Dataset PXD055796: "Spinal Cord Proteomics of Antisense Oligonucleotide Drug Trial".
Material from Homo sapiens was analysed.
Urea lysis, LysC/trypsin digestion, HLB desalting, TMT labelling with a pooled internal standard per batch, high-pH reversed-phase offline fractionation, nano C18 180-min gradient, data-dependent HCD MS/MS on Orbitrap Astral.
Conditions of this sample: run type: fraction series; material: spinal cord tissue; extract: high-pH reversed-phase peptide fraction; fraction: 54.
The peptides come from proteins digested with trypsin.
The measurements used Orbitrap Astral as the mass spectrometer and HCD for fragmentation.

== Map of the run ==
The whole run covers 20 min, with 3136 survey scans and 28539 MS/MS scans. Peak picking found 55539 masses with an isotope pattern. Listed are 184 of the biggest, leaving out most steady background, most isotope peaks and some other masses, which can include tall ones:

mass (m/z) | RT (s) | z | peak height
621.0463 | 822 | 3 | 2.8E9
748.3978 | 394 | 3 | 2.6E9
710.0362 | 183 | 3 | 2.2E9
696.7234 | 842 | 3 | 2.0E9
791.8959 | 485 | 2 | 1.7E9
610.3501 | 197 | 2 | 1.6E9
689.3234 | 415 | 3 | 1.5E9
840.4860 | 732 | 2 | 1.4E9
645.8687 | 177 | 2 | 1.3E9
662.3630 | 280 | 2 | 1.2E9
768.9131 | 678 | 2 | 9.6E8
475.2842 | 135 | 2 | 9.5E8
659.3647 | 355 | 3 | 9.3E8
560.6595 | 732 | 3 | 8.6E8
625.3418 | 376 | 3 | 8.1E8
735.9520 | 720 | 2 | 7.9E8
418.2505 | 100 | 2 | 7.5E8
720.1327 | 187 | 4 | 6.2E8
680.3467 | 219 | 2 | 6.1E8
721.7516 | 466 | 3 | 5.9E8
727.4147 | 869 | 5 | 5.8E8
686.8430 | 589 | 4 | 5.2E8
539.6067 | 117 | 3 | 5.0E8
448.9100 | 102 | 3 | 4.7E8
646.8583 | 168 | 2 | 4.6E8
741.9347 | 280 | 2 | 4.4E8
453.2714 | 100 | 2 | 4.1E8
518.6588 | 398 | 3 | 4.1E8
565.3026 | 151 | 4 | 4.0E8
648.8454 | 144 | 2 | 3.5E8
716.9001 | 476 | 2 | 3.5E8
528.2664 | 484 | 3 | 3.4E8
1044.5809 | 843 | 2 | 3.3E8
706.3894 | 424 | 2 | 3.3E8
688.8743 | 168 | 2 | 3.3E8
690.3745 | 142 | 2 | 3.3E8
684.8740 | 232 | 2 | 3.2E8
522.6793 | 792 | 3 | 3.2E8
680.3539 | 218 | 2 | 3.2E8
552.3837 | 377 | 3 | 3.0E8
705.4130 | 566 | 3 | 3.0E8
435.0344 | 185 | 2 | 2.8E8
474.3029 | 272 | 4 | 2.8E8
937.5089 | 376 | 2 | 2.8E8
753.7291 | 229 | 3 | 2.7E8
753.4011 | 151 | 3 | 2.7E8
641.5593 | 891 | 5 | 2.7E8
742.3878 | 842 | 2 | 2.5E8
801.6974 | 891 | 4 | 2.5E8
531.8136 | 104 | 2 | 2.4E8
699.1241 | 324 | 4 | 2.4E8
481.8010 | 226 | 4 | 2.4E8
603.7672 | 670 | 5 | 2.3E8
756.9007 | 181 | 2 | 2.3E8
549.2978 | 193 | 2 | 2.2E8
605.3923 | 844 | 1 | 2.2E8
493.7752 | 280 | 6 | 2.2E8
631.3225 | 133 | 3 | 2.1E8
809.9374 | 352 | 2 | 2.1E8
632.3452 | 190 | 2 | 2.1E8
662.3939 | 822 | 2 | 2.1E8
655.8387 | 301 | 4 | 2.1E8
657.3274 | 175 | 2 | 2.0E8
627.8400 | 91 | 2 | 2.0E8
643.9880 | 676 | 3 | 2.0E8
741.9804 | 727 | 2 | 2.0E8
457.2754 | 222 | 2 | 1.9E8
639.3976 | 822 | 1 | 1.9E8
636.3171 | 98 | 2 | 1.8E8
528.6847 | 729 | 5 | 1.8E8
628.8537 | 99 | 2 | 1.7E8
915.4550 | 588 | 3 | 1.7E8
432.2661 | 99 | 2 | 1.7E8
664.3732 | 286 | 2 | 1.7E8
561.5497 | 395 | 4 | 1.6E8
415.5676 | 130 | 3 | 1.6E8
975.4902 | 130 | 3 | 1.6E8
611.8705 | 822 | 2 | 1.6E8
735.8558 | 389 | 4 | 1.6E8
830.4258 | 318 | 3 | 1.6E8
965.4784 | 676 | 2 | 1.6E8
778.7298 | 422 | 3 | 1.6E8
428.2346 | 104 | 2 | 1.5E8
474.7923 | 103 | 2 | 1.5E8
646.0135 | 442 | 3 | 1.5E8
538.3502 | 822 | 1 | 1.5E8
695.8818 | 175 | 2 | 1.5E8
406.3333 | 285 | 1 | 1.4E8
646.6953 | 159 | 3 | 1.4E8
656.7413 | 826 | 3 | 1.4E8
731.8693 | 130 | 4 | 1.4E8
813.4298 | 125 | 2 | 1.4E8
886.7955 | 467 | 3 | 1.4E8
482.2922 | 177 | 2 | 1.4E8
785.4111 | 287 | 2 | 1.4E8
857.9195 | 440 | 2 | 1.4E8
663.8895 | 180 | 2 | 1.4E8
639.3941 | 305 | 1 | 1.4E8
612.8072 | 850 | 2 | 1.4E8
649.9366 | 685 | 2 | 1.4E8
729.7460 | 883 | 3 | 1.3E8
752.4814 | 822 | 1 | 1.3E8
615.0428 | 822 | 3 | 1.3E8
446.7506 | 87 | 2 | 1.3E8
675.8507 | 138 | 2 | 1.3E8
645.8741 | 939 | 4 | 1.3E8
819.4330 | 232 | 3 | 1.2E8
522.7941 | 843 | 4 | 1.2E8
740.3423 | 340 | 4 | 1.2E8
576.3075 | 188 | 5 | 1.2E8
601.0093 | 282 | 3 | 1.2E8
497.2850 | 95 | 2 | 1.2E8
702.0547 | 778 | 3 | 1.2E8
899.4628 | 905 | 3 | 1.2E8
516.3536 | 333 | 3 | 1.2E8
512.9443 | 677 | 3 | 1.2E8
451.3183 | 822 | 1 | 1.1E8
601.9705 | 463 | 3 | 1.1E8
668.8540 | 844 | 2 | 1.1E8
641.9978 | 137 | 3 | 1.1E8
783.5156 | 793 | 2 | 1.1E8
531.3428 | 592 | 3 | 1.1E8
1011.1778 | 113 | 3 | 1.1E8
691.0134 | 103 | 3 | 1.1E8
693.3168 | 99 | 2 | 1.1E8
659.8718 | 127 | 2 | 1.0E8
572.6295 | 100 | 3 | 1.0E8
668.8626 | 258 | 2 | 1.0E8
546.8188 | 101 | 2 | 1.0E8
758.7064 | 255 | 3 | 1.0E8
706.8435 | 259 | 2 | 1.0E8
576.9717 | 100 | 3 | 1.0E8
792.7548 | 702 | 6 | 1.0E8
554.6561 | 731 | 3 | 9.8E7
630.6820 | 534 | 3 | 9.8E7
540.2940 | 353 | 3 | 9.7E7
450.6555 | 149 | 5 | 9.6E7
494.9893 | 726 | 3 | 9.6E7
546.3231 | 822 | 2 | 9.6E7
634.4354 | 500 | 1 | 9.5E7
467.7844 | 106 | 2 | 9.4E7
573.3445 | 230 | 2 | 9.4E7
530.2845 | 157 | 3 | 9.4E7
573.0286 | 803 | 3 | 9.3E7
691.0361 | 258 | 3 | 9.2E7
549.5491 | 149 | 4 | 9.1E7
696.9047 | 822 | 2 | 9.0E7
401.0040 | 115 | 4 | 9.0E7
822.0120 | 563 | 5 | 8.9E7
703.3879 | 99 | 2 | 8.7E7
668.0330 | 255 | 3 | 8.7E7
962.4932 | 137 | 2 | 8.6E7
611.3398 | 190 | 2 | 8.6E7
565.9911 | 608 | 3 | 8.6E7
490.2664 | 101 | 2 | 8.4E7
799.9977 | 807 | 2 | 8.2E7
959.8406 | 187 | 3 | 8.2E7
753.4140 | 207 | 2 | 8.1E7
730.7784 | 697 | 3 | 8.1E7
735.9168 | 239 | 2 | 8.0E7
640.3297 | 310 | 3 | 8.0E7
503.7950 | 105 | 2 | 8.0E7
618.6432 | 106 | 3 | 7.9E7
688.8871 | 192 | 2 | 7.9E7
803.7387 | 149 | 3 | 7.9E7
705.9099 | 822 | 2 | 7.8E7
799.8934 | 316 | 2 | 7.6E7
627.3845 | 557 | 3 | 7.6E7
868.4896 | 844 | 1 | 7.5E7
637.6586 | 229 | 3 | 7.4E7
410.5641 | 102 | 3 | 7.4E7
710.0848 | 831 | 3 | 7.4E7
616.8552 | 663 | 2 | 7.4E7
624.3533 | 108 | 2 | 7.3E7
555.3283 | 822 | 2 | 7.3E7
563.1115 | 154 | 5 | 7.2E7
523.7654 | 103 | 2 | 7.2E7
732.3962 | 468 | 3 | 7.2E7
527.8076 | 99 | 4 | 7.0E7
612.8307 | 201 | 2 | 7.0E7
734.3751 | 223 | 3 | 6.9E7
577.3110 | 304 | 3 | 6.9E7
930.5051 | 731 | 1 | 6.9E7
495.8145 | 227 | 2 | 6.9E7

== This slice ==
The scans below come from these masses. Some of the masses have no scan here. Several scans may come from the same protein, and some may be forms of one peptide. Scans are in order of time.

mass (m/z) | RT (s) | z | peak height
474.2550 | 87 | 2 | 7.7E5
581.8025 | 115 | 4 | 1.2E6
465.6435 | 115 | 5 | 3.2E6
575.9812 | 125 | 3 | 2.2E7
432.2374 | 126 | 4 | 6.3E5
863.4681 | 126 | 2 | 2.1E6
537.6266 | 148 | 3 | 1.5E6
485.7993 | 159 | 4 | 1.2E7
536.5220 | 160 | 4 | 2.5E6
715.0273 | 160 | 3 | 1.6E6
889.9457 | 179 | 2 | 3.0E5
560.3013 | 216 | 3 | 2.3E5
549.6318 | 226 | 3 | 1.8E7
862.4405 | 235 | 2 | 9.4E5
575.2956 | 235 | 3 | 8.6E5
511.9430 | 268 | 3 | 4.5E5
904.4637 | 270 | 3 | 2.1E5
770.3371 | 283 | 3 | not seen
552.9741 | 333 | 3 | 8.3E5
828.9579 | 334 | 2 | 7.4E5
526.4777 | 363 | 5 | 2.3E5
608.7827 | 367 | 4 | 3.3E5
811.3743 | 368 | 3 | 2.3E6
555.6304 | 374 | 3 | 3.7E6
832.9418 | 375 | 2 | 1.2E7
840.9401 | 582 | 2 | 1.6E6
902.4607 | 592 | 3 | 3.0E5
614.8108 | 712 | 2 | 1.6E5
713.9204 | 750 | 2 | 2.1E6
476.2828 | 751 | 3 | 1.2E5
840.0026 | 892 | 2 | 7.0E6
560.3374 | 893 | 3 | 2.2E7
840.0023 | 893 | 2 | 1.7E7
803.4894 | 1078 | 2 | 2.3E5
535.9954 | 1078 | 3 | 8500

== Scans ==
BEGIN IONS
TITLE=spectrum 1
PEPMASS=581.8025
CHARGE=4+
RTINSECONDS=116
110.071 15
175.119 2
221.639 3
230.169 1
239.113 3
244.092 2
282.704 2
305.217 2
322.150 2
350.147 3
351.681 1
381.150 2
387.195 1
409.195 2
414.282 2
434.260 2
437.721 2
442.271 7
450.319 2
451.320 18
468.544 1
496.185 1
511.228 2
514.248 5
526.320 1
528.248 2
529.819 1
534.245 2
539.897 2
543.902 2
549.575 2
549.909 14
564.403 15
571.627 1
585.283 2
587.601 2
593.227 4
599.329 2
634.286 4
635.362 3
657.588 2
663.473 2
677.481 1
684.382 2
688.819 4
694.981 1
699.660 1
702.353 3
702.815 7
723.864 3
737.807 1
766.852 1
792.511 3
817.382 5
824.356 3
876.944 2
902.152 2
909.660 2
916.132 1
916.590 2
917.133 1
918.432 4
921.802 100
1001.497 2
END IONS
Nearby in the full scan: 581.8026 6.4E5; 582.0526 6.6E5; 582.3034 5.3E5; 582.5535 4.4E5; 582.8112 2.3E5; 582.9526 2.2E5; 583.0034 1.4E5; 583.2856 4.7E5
Match: (+304.21)-HMEDTHPDHQDILK(+304.21)
Assignment confidence: 99%
Assignments: y1 (451.320), y2 (564.403), immonium H (110.071), b11+++ (549.909), b9++ (702.815), b1 (442.271), b4 (817.382), b5 (918.432), int(PDHQD) (593.227), b8++ (634.286), y4 (792.511), int(HPD) (350.147), b11++ (824.356), b1++ (221.639), b3 (702.353), y8++ (635.362), b4++ (409.195), b6++ (528.248), y2++ (282.704), int(DHQ) (381.150), a1 (414.282), b12+++ (587.601), y3 (677.481), b3++ (351.681), b10++ (766.852)

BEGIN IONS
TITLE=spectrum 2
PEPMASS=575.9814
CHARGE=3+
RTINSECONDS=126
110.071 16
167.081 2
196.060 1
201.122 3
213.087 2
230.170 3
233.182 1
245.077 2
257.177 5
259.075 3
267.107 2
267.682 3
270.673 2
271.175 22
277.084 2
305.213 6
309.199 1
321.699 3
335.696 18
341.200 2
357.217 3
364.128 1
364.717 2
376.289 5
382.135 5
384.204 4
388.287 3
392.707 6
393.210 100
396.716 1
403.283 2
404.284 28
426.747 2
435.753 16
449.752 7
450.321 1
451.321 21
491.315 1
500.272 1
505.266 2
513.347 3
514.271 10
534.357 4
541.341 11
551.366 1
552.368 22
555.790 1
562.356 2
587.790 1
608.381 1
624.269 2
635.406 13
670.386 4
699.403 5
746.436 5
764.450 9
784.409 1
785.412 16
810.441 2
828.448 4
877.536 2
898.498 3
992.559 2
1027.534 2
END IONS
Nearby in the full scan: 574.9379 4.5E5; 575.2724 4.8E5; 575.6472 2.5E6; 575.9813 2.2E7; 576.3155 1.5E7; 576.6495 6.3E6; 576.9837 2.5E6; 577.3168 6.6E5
Match: (+304.21)-VHEDIEM(+15.99)TK(+304.21)
Assignment confidence: 99%
Assignments: b4++ (393.210), b1 (404.284), b2++ (271.175), y2 (552.368), y1 (451.321), b3++ (335.696), b4 (785.412), immonium H (110.071), y3-CH4SO (635.406), b2 (541.341), b6++ (514.271), y4-CH4SO (764.450), b5++ (449.752), intact tag (305.213), y3 (699.403), a1 (376.289), int(HED) (382.135), b4-H2O++ (384.204), y2-H2O (534.357), b3 (670.386), y4 (828.448), a2 (513.347), int(EM(+15.99)-H2O) (259.075), y2-H2O++ (267.682), b5 (898.498), b6-H2O++ (505.266), int(HE) (267.107), int(ED) (245.077), y6-CH4SO (992.559), y4-H2O (810.441), y3-H2O++ (341.200), y5-CH4SO (877.536), b6 (1027.534), int(EM(+15.99)) (277.084), int(HED-H2O) (364.128), b7++ (587.790)

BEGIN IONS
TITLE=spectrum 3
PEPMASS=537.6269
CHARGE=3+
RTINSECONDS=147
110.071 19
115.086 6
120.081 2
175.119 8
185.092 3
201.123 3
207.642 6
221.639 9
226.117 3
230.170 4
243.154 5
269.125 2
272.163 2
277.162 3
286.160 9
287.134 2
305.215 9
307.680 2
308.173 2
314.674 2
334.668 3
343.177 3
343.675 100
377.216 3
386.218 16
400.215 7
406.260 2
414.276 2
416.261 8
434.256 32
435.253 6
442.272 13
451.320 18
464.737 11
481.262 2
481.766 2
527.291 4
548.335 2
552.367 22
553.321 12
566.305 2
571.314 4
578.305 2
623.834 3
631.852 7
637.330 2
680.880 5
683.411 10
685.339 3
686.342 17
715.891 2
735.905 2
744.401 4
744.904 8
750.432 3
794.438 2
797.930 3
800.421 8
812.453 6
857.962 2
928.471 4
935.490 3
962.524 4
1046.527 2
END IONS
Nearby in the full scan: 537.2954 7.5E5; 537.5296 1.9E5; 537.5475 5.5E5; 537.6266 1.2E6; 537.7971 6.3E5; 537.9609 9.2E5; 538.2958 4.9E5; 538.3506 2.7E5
Match: (+304.21)-HEDIEMTK(+304.21)
Assignment confidence: 99%
Assignments: b3++ (343.675), y2 (552.367), immonium H (110.071), y1 (451.320), b3 (686.342), b1 (442.272), b5++ (464.737), y3 (683.411), b1++ (221.639), b2++ (286.160), intact tag (305.215), b4++ (400.215), y4 (812.453), b5 (928.471), b2 (571.314), b3-H2O++ (334.668), y4-H2O (794.438), a1 (414.276)

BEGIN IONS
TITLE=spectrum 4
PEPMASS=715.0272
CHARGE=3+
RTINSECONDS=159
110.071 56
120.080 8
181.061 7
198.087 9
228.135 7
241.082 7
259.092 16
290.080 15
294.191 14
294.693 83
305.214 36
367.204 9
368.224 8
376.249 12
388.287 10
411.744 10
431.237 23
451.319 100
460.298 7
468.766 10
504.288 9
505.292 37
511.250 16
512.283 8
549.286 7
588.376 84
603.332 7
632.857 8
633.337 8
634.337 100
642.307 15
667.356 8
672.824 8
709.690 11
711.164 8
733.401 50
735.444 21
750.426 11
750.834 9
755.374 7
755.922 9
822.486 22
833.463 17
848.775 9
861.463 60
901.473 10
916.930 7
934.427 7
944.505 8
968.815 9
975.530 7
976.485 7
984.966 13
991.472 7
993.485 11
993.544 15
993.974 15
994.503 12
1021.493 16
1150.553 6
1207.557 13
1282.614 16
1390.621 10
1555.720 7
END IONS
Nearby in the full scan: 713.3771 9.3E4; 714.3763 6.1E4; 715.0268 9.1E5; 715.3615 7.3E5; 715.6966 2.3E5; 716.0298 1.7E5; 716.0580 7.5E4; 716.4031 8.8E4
Match: (+304.21)-AEEVQC(+57.02)EGNSFHK(+304.21)
Assignment confidence: 99%
Assignments: y1 (451.319), b3 (634.337), y2 (588.376), y2++ (294.693), b5 (861.463), immonium H (110.071), b4 (733.401), b2 (505.292), intact tag (305.214), y4 (822.486), y3 (735.444), a5 (833.463), y8 (1282.614), int(EE) (259.092), b6 (1021.493), y6 (993.544), int(C(+57.02)E) (290.080), b8 (1207.557), b1 (376.249), y5++ (468.766), b10-H2O (1390.621), y4++ (411.744), immonium F (120.080), y3++ (368.224), y10++ (755.374), int(EE-H2O) (241.082), y6-H2O (975.530), b11 (1555.720), int(VQ) (228.135), b7 (1150.553)

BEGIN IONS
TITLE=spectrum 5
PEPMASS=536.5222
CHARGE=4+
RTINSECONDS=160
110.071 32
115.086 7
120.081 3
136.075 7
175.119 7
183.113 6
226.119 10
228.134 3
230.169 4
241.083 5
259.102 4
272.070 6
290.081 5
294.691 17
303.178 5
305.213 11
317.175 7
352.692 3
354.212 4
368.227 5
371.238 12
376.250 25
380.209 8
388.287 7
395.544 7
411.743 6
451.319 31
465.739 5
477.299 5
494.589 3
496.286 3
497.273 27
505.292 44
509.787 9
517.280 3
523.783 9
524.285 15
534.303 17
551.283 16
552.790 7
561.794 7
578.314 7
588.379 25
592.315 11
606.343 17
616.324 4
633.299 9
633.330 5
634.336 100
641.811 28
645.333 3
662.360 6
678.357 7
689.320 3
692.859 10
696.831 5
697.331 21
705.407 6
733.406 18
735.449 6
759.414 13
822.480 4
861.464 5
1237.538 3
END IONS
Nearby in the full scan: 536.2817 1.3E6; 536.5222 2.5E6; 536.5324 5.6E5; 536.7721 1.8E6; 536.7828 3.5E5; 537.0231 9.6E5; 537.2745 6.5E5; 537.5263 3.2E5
Same neutral mass as scan 4, at another charge and at about the same time. Shared peaks include scan 4's b5, y1, y2, y2++, y3, y3++, y4 and y4++.
Match: (+304.21)-AEEVQC(+57.02)EGNSFHK(+304.21)
Assignment confidence: 99%
Assignments: b3 (634.336), b2 (505.292), immonium H (110.071), y1 (451.319), y8++ (641.811), y6++ (497.273), b1 (376.250), y2 (588.379), y9-NH3++ (697.331), b4 (733.406), a3 (606.343), y2++ (294.691), intact tag (305.213), y8-NH3++ (633.299), y7++ (561.794), y7-H2O++ (552.790), int(C(+57.02)E-H2O) (272.070), y3 (735.449), y4++ (411.743), a4 (705.407), b5 (861.464), int(C(+57.02)E) (290.081), y3++ (368.227), a2 (477.299), y9-H2O++ (696.831), b3-H2O (616.324), int(GNS) (259.102), y4 (822.480), immonium F (120.081), int(VQ) (228.134)

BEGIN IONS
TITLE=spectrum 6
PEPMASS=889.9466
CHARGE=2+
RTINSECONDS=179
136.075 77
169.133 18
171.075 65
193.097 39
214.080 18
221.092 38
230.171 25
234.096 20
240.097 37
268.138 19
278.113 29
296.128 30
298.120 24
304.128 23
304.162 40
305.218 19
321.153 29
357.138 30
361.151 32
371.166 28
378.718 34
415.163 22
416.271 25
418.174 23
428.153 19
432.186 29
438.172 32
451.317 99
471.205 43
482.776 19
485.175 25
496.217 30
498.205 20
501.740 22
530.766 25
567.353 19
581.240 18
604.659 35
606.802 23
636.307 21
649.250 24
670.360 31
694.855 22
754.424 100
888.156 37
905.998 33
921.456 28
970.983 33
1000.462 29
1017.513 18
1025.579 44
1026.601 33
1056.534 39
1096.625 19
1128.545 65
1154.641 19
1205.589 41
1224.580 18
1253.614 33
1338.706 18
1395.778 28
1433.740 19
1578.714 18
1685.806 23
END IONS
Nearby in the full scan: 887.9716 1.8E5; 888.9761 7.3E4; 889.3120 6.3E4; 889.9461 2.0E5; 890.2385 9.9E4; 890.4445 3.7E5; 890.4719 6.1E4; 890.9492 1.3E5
Match: GYGYGQGAGTLSTDK(+304.21)
Assignment confidence: 99%
Assignments: y4 (754.424), y1 (451.317), immonium Y (136.075), y7 (1025.579), a2 (193.097), b2 (221.092), b3 (278.113), b5 (498.205), y8 (1096.625), y11 (1338.706)

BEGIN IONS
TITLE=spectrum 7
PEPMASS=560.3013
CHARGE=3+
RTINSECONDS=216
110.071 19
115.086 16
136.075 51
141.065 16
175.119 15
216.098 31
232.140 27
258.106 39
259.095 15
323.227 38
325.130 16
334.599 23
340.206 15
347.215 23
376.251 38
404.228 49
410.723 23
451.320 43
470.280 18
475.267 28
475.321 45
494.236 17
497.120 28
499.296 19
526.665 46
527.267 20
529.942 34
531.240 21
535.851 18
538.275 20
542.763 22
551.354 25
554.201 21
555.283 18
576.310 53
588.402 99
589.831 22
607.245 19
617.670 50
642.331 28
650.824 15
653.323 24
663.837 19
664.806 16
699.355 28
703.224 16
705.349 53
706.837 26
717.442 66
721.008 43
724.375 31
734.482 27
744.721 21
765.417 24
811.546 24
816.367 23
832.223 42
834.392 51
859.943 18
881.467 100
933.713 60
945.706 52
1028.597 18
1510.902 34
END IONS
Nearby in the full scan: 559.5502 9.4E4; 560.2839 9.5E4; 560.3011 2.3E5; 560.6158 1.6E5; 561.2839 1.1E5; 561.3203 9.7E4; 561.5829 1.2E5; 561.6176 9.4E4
Match: (+304.21)-AVLEQEETAAASR
Assignment confidence: 99%
Assignments: b3 (588.402), b4 (717.442), y6 (576.310), y7 (705.349), y8 (834.392), y4 (404.228), b2 (475.321), b1 (376.251), y5 (475.267), y1 (175.119)

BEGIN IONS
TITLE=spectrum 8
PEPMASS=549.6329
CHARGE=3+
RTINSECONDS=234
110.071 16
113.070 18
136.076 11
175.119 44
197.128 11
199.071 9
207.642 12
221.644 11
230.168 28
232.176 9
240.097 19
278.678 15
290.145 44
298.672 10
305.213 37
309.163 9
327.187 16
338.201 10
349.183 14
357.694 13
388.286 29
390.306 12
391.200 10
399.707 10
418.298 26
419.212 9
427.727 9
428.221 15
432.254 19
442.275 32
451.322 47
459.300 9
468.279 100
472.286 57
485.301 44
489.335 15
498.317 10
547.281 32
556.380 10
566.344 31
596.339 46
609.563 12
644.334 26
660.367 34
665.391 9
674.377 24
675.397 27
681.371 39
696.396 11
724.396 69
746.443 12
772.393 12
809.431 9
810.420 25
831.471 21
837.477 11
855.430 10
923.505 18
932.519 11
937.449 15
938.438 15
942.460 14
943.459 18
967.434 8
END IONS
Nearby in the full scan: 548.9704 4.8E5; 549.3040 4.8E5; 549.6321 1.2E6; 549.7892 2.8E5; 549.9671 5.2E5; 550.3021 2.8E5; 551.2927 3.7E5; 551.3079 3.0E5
Match: (+304.21)-YQQLEDDK(+304.21)
Assignment confidence: 99%
Assignments: b1 (468.279), b3 (724.396), y1 (451.322), b2 (596.339), y3 (681.371), intact tag (305.213), y2 (566.344), y4 (810.420), y5 (923.505), immonium Y (136.076), b4 (837.477), a3 (696.396)

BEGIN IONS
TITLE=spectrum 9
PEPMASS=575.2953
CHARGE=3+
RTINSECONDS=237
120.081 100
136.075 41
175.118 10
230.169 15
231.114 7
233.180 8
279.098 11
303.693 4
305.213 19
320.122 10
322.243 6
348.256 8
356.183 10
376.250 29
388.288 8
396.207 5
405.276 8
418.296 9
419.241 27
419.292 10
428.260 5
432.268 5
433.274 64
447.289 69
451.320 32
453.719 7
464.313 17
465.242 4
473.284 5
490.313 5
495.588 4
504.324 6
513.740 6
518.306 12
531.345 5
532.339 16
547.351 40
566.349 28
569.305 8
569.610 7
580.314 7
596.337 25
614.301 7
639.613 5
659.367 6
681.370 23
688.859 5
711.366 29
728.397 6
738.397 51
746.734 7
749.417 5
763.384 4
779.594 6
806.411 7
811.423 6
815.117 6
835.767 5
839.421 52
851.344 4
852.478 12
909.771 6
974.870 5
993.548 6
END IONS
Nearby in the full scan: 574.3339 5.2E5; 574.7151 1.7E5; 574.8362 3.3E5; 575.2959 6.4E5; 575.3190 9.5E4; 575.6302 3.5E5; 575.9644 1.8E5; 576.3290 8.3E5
Match: (+304.21)-QYDQFGDDK(+304.21)
Assignment confidence: 99%
Assignments: immonium F (120.081), b1 (433.274), b4 (839.421), y4 (738.397), immonium Y (136.075), y1 (451.320), b3 (711.366), y2 (566.349), b2 (596.337), y3 (681.370), intact tag (305.213), int(YD) (279.098), int(FGD) (320.122), a1 (405.276), a4 (811.423)

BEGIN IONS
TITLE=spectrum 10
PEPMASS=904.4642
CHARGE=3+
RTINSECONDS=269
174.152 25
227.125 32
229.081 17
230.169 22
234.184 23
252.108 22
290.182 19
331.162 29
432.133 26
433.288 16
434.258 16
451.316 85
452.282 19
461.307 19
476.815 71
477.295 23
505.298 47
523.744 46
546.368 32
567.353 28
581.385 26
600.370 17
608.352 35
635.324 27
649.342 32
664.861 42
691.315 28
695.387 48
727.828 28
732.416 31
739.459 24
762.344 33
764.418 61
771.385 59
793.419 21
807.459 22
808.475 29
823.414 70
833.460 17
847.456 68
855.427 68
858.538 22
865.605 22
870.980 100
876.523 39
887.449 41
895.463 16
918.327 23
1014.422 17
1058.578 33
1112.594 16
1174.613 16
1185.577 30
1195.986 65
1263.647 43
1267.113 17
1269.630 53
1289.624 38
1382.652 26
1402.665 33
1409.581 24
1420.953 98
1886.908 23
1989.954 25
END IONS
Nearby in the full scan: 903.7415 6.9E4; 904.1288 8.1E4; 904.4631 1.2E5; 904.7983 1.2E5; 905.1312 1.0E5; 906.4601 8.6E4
Match: (+304.21)-K(+304.21)QSFDDNDSEELEDK(+304.21)
Assignment confidence: 99%
Assignments: y1 (451.316), b9++ (823.414), b8-NH3++ (771.385), y3 (695.387), y4 (808.475), y9 (1382.652), b2++ (433.288)

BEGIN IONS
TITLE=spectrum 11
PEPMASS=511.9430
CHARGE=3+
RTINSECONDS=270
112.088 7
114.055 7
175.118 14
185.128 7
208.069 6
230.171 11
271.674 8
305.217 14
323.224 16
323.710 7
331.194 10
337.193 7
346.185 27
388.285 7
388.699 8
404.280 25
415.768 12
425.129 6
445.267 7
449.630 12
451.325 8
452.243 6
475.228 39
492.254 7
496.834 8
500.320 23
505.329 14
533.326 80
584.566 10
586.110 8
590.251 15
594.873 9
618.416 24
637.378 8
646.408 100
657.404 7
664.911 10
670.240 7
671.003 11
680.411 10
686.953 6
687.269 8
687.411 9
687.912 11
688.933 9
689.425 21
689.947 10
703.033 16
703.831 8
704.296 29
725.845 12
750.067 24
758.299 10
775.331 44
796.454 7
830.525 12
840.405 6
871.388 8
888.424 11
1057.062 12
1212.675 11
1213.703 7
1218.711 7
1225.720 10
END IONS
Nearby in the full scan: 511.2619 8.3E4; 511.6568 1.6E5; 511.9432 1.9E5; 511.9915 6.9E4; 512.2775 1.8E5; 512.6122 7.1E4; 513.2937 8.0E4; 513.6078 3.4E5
Match: (+304.21)-VEIIANDQ(+0.98)GNR
Assignment confidence: 75%
Close rivals: (+304.21)-VEILANDQ(+0.98)GNR (10%); (+304.21)-VEIIANDQGN(+0.98)R (10%)
Assignments (top candidate): b3 (646.408), b2 (533.326), y7 (775.331), y4 (475.228), y6 (704.296), y3 (346.185), b1 (404.280), a3 (618.416), y5 (590.251), y1 (175.118), intact tag (305.217), a2 (505.329), b5 (830.525), y8 (888.424), y7-NH3 (758.299), y8-NH3 (871.388), y6-NH3 (687.269), int(IA) (185.128), immonium R-NH3 (112.088), y9-H2O++ (492.254)

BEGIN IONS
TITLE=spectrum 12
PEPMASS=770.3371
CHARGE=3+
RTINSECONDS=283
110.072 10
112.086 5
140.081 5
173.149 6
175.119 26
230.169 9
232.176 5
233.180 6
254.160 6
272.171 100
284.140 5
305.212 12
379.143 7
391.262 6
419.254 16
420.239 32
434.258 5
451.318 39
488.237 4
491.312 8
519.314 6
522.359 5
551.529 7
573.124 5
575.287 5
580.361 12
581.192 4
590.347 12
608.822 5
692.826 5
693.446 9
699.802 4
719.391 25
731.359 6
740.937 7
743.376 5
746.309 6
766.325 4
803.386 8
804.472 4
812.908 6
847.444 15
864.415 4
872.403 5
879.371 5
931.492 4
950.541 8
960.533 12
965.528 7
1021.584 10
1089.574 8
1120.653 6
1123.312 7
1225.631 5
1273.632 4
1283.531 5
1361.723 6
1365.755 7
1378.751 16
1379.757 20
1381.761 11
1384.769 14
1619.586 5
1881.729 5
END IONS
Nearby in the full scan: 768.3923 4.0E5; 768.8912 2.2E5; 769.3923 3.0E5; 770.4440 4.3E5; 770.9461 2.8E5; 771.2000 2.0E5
Match: (+304.21)-NPDGDSHGPWC(+57.02)YTMDPR
Assignment confidence: 65%
Assignments: y2 (272.171), y1 (175.119), b1 (419.254), intact tag (305.212), immonium H (110.072), b5 (803.386), y2-H2O (254.160), a1 (391.262), immonium R-NH3 (112.086), b6-H2O (872.403)

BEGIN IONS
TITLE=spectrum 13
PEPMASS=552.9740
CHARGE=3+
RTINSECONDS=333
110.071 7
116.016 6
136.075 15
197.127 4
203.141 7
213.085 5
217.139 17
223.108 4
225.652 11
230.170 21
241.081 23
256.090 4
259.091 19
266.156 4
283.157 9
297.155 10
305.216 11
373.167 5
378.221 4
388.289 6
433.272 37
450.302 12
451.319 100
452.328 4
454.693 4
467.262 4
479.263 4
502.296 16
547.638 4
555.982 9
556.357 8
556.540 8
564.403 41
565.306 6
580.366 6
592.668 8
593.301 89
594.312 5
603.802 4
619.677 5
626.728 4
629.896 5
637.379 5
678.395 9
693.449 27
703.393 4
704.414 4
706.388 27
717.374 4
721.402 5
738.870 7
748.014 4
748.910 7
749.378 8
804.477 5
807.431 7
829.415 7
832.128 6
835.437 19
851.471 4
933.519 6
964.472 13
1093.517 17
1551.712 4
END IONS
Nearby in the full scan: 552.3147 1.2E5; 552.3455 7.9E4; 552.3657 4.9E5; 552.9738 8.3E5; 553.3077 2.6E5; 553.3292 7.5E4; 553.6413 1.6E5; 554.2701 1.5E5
Match: (+304.21)-QC(+57.02)LEEELK(+304.21)
Assignment confidence: 99%
Assignments: y1 (451.319), b2 (593.301), y2 (564.403), b1 (433.272), b3 (706.388), y3 (693.449), int(EE-H2O) (241.081), int(EE) (259.091), b4 (835.437), b6 (1093.517), b5 (964.472), intact tag (305.216), a3 (678.395), a4 (807.431), a2 (565.306), y5-H2O (933.519), y4-H2O (804.477), y5-H2O++ (467.262)

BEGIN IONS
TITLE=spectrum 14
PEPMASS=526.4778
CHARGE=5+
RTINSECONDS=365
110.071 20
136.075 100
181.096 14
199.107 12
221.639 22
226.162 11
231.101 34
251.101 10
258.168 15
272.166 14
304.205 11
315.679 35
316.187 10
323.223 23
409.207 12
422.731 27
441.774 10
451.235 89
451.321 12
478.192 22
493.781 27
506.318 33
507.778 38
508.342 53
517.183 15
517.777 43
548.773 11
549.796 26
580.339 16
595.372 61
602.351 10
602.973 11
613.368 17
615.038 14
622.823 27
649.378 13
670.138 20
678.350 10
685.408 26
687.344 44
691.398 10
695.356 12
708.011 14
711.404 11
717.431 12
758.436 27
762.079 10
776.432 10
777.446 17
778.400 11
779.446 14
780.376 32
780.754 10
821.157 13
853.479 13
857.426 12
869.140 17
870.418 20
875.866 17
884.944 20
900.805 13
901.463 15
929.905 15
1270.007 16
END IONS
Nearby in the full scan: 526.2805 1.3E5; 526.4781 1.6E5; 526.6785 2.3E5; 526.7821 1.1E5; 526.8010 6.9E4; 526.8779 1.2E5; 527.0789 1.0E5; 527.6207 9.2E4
Match: (+304.21)-THSVN(+0.98)GITEEADPTIYSGK(+304.21)
Assignment confidence: 98%
Assignments: immonium Y (136.075), b6++ (451.235), y3 (595.372), y2 (508.342), b10++ (687.344), b7++ (507.778), b3++ (315.679), b12++ (780.376), y4 (758.436), b9++ (622.823), b5++ (422.731), b8-NH3++ (549.796), b14-H2O++ (870.418), immonium H (110.071), b6 (901.463), b2++ (272.166), int(PT-H2O) (181.096), y1 (451.321), int(PT) (199.107), y1++ (226.162), b4-H2O (711.404), a3 (602.351), int(YS) (251.101)

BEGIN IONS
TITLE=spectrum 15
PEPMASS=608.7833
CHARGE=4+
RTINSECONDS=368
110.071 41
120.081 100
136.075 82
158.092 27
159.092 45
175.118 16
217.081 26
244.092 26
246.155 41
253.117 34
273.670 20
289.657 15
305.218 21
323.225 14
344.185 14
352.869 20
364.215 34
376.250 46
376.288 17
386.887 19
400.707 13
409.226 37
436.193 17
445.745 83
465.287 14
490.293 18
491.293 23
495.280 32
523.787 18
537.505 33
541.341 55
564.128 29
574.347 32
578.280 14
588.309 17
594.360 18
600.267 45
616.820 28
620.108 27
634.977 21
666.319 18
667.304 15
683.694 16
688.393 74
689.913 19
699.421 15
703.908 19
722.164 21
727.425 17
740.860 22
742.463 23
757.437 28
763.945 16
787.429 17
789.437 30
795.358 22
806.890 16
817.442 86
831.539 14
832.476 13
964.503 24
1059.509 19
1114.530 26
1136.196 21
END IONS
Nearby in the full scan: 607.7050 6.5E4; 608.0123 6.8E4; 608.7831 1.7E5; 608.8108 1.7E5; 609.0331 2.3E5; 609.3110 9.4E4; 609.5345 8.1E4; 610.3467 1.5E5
Match: (+304.21)-VHWYVGEGM(+15.99)EEGEFSEAR
Assignment confidence: 98%
Assignments: immonium F (120.081), b4++ (445.745), immonium Y (136.075), b2 (541.341), immonium W (159.092), y2 (246.155), immonium H (110.071), b3++ (364.215), b5++ (495.280), b8++ (616.820), y1-NH3 (158.092), int(GEG) (244.092), y7 (795.358), b6++ (523.787), b3 (727.425), a1 (376.288), b7++ (588.309), y1 (175.118), a3 (699.421)

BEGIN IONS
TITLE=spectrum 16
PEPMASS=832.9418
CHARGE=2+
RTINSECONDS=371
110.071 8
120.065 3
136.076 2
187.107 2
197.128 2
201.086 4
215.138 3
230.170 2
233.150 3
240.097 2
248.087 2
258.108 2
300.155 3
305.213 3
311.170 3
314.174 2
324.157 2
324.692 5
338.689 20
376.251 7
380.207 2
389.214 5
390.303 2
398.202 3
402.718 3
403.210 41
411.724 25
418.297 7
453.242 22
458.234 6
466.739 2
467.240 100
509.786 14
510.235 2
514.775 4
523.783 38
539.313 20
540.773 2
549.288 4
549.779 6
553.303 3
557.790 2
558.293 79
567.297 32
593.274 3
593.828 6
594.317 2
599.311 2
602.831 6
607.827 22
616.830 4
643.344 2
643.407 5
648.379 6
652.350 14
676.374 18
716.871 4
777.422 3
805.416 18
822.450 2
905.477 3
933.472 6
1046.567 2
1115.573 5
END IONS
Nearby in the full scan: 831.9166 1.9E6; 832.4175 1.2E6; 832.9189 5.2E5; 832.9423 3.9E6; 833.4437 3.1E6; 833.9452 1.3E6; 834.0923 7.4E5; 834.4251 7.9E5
Match: (+304.21)-AYHEQLSVAEIT
Assignment confidence: 99%
Assignments: b7-H2O++ (558.293), b6++ (523.783), b7++ (567.297), b8-H2O++ (607.827), b2 (539.313), b3 (676.374), b4 (805.416), b9++ (652.350), immonium H (110.071), b1 (376.251), b5 (933.472), a3 (648.379), b7-H2O (1115.573), int(AE) (201.086), b8++ (616.830), b6-H2O++ (514.775), b10++ (716.871), intact tag (305.213), y2 (233.150), y2-H2O (215.138), a5 (905.477), int(VAE) (300.155), y1 (120.065), a4 (777.422), int(EQ-H2O) (240.097), b9-H2O++ (643.344), b6 (1046.567), int(EQ) (258.108), int(SV) (187.107), immonium Y (136.076)

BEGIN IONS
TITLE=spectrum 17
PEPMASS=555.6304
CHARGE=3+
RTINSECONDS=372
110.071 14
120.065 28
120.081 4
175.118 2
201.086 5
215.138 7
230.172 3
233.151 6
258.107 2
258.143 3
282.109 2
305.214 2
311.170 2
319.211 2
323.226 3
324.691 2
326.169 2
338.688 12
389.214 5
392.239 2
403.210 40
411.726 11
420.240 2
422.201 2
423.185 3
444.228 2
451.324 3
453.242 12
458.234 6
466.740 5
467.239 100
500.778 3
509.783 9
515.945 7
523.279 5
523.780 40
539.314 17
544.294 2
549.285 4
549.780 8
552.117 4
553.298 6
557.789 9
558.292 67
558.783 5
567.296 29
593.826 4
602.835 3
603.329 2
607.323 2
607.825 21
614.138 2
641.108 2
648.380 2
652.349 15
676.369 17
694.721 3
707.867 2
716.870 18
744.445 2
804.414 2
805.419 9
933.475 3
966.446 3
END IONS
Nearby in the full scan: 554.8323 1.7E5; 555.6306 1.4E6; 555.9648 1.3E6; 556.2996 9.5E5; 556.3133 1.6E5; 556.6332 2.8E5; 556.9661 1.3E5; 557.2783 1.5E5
Same neutral mass as scan 16, in a different charge state and at about the same time. The peaks in common include scan 16's b4, b5, b6++, b7++, b9++, b10++, y1 and y2.
Match: (+304.21)-AYHEQLSVAEIT
Assignment confidence: 99%
Assignments: b5++ (467.239), b7-H2O++ (558.292), b6++ (523.780), b4++ (403.210), b7++ (567.296), y1 (120.065), b8-H2O++ (607.825), b10++ (716.870), b2 (539.314), b3 (676.369), b9++ (652.349), immonium H (110.071), b3++ (338.688), b4 (805.419), y2-H2O (215.138), y2 (233.151), b5-H2O++ (458.234), b7-NH3++ (558.783), int(AE) (201.086), b5 (933.475), int(SVA) (258.143), a3 (648.380), intact tag (305.214), int(EQ) (258.107), b10-H2O++ (707.867)

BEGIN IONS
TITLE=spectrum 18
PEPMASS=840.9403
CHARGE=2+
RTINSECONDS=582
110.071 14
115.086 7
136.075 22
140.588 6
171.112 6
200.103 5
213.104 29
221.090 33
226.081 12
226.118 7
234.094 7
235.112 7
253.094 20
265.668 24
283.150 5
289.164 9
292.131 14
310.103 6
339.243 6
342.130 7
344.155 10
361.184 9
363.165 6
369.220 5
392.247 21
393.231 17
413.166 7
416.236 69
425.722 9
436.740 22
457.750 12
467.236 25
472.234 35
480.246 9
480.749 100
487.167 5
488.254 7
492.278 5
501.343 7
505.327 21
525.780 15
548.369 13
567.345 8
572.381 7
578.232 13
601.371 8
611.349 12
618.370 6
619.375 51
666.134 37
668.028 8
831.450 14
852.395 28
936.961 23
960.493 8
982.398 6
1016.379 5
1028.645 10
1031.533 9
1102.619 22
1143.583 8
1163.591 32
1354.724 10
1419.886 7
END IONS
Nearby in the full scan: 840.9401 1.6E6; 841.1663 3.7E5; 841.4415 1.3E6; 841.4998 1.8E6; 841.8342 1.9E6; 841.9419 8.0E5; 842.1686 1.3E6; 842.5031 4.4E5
Match: (+304.21)-SINPDEAVAYGAAV
Assignment confidence: 99%
Assignments: b3 (619.375), immonium Y (136.075), b2 (505.327), b1 (392.247), b5 (831.450), y5 (480.246), b7 (1031.533), b3-H2O (601.371), b6 (960.493), y2-H2O (171.112)

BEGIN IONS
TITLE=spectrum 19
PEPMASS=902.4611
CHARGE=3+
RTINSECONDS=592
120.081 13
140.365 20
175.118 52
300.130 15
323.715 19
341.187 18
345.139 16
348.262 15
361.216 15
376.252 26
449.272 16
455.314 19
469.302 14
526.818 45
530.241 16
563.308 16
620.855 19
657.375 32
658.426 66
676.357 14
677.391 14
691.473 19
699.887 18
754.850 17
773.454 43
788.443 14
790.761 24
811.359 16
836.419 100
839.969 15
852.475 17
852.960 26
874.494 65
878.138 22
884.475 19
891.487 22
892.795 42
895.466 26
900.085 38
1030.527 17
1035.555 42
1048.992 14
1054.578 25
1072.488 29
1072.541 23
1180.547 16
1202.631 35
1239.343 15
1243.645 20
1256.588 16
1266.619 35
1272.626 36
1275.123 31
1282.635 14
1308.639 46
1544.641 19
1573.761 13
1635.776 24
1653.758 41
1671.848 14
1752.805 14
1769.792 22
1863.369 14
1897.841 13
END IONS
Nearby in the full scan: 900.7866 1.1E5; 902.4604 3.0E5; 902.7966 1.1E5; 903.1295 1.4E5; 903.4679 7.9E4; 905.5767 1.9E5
Match: (+304.21)-AK(+304.21)EN(+0.98)SEESGEFDDLVSALR
Assignment confidence: 99%
Assignments: y6 (658.426), y1 (175.118), y12 (1308.639), b4++ (526.818), y7 (773.454), y9 (1035.555), y15 (1653.758), b1 (376.252), y15-H2O (1635.776), a1 (348.262), b3++ (469.302), y17 (1897.841), immonium F (120.081)

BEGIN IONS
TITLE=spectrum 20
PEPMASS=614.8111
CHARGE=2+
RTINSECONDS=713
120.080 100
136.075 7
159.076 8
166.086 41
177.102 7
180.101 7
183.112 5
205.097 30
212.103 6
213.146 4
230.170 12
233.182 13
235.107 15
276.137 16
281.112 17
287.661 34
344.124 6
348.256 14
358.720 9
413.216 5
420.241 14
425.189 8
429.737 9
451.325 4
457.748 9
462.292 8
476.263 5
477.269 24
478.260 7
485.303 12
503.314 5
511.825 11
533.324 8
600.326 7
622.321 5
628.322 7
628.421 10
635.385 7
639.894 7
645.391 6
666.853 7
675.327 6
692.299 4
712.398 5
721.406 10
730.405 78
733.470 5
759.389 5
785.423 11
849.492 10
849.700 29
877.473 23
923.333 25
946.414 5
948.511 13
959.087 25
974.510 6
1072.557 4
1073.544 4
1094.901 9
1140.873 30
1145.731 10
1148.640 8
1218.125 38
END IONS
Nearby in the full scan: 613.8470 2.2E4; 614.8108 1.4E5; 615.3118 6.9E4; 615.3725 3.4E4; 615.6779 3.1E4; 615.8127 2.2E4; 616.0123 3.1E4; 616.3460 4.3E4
Match: (+304.21)-DGPVGFADF
Assignment confidence: 99%
Assignments: immonium F (120.080), b5 (730.405), y1 (166.086), b6 (877.473), y2 (281.112), b1 (420.241), b7 (948.511), b5-H2O (712.398)

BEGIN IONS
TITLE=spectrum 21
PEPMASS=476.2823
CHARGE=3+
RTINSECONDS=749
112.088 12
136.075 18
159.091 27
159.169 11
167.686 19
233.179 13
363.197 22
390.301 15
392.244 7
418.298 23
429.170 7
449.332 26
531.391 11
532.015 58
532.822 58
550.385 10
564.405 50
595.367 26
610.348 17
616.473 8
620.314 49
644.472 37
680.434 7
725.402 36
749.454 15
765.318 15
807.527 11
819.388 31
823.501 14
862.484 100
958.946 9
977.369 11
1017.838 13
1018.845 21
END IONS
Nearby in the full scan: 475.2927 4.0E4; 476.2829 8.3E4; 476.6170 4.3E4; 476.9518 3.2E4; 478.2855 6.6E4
Match: (+304.21)-LLIYWASTR
Assignment confidence: 98%
Assignments: y5 (620.314), b3 (644.472), immonium W (159.091), b1 (418.298), y3 (363.197), immonium Y (136.075), a1 (390.301), immonium R-NH3 (112.088), b4 (807.527), a3 (616.473)

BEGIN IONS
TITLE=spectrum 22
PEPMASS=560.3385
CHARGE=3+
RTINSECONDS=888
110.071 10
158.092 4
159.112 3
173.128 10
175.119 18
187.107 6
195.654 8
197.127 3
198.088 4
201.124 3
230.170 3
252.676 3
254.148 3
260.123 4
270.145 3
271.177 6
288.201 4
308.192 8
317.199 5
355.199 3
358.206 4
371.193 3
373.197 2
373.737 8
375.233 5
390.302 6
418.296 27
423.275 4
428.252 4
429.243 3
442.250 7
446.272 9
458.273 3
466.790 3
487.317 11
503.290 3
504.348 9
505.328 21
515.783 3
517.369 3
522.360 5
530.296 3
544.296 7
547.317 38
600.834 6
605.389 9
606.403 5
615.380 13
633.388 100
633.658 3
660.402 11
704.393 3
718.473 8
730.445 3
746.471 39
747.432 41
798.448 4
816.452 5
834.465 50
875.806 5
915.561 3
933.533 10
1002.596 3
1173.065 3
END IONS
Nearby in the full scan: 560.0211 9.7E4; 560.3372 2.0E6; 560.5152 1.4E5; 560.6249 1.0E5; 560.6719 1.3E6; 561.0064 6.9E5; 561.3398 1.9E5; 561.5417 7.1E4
Match: (+304.21)-ISQIVSSITASLR
Assignment confidence: 99%
Assignments: b3 (633.388), y8 (834.465), y7 (747.432), b4 (746.471), y5 (547.317), b1 (418.296), b2 (505.328), y1 (175.119), b3-H2O (615.380), b2-H2O (487.317), y6 (660.402), int(SI-CO) (173.128), y9 (933.533), a3 (605.389), y4 (446.272), a4 (718.473), a1 (390.302), int(VS) (187.107), y2-NH3 (271.177), y8-H2O (816.452), y3 (375.233), int(TAS) (260.123), y1-NH3 (158.092), y3-NH3 (358.206), int(SQIV) (428.252), y2 (288.201), int(SI) (201.124), y5-NH3 (530.296), int(VS-CO) (159.112), y4-NH3 (429.243)

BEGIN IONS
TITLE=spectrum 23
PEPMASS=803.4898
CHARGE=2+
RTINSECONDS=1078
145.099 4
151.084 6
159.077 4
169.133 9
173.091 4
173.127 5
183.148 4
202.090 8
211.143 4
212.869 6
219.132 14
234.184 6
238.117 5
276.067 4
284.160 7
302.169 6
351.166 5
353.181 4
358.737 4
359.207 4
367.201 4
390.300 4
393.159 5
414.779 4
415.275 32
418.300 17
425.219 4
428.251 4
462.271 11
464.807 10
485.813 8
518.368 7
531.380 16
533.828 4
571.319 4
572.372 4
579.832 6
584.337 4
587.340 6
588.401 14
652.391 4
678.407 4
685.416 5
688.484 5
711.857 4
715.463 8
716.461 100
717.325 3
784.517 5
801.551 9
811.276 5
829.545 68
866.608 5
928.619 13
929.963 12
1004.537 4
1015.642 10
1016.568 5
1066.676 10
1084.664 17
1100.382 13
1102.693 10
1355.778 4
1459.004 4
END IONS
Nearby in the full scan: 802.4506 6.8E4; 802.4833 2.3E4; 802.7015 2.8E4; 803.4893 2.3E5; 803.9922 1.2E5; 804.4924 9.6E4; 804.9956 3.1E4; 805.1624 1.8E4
Match: (+304.21)-LIGQIVSSITASL
Assignment confidence: 99%
Assignments: b4 (716.461), b5 (829.545), b1 (418.300), b8-H2O (1084.664), b2 (531.380), b3 (588.401), y2 (219.132), b6 (928.619), b8 (1102.693), b7 (1015.642), a5 (801.551), int(SIT-H2O) (284.160), int(SIT) (302.169), int(TA) (173.091), int(AS) (159.077), int(QIVS) (428.251), a1 (390.300)

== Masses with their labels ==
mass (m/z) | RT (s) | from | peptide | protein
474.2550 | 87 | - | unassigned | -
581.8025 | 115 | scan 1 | (+304.21)-HMEDTHPDHQDILK(+304.21) | ARHGEF6
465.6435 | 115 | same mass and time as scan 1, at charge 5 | (+304.21)-HMEDTHPDHQDILK(+304.21) | ARHGEF6
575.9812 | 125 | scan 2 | (+304.21)-VHEDIEM(+15.99)TK(+304.21) | SLC1A2
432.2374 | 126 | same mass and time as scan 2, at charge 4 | (+304.21)-VHEDIEM(+15.99)TK(+304.21) | SLC1A2
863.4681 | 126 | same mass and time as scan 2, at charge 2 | (+304.21)-VHEDIEM(+15.99)TK(+304.21) | SLC1A2
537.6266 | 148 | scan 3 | (+304.21)-HEDIEMTK(+304.21) | SLC1A2
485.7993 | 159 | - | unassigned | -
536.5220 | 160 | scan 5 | (+304.21)-AEEVQC(+57.02)EGNSFHK(+304.21) | CSRP1
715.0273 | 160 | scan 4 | (+304.21)-AEEVQC(+57.02)EGNSFHK(+304.21) | CSRP1
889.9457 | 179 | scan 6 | GYGYGQGAGTLSTDK(+304.21) | CSRP1
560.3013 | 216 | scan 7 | (+304.21)-AVLEQEETAAASR | EPB41L3
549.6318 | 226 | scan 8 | (+304.21)-YQQLEDDK(+304.21) | EPB41L3
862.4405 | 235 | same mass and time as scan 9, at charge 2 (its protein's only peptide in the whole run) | (+304.21)-QYDQFGDDK(+304.21) | DNAJB12 (rests on one peptide)
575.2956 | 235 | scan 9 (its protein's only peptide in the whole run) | (+304.21)-QYDQFGDDK(+304.21) | DNAJB12 (rests on one peptide)
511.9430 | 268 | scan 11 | (+304.21)-VEIIANDQ(+0.98)GNR (site uncertain) | HSPA2 (or a close relative)
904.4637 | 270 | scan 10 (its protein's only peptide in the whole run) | (+304.21)-K(+304.21)QSFDDNDSEELEDK(+304.21) | EIF5B (rests on one peptide)
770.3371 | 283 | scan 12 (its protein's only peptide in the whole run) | (+304.21)-NPDGDSHGPWC(+57.02)YTMDPR (uncertain) | MST1, if the peptide is right (rests on one peptide)
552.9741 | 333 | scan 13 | (+304.21)-QC(+57.02)LEEELK(+304.21) | ARHGEF6 (or a close relative)
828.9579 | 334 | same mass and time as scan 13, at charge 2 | (+304.21)-QC(+57.02)LEEELK(+304.21) | ARHGEF6 (or a close relative)
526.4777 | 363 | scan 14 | (+304.21)-THSVN(+0.98)GITEEADPTIYSGK(+304.21) | CSDE1
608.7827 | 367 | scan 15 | (+304.21)-VHWYVGEGM(+15.99)EEGEFSEAR | TUBA1A (or a close relative)
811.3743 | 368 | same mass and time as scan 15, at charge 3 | (+304.21)-VHWYVGEGM(+15.99)EEGEFSEAR | TUBA1A (or a close relative)
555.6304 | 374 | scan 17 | (+304.21)-AYHEQLSVAEIT | TUBA1A (or a close relative)
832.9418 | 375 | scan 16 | (+304.21)-AYHEQLSVAEIT | TUBA1A (or a close relative)
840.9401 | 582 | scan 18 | (+304.21)-SINPDEAVAYGAAV | HSPA2 (or a close relative)
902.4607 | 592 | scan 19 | (+304.21)-AK(+304.21)EN(+0.98)SEESGEFDDLVSALR | DAAM1
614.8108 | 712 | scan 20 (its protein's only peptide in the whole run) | (+304.21)-DGPVGFADF | XPOT (rests on one peptide)
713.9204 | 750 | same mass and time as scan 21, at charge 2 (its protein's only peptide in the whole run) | (+304.21)-LLIYWASTR | IGKV4-1 (rests on one peptide)
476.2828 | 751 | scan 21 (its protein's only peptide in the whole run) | (+304.21)-LLIYWASTR | IGKV4-1 (rests on one peptide)
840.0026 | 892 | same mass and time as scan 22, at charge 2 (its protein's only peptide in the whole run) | (+304.21)-ISQIVSSITASLR | TUBA1B (or a close relative) (rests on one peptide)
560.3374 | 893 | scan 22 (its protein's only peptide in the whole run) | (+304.21)-ISQIVSSITASLR | TUBA1B (or a close relative) (rests on one peptide)
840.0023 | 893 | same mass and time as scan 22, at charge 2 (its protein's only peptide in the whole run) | (+304.21)-ISQIVSSITASLR | TUBA1B (or a close relative) (rests on one peptide)
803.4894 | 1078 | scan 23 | (+304.21)-LIGQIVSSITASL | TUBA1A (or a close relative)
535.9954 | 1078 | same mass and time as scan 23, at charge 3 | (+304.21)-LIGQIVSSITASL | TUBA1A (or a close relative)

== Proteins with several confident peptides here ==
- Scans 1 and 13: 2 peptides of Rho guanine nucleotide exchange factor 6 (ARHGEF6, Q15052). These scans cover residues 393-406 and 737-744 of its 776 residues. 1 of the peptides could also come from a close relative.
- Scans 2 and 3: 2 peptides of Excitatory amino acid transporter 2 (SLC1A2, P43004). These scans cover residues 510-518 of its 574 residues.
- Scans 4, 5 and 6: 2 peptides of Cysteine and glycine-rich protein 1 (CSRP1, P21291). These scans cover residues 20-32 and 70-84 of its 193 residues.
- Scans 7 and 8: 2 peptides of Band 4.1-like protein 3 (EPB41L3, Q9Y2J2). These scans cover residues 79-86 and 912-924 of its 1087 residues.
- Scans 11 and 18: 2 peptides of Heat shock-related 70 kDa protein 2 (HSPA2, P54652). These scans cover residues 27-37 and 365-378 of its 639 residues. Each could also come from a close relative.
- Scans 15, 16, 17 and 23: 3 peptides of Tubulin alpha-1A chain (TUBA1A, Q71U36). These scans cover residues 230-242, 281-292 and 405-422 of its 451 residues. Each could also come from a close relative.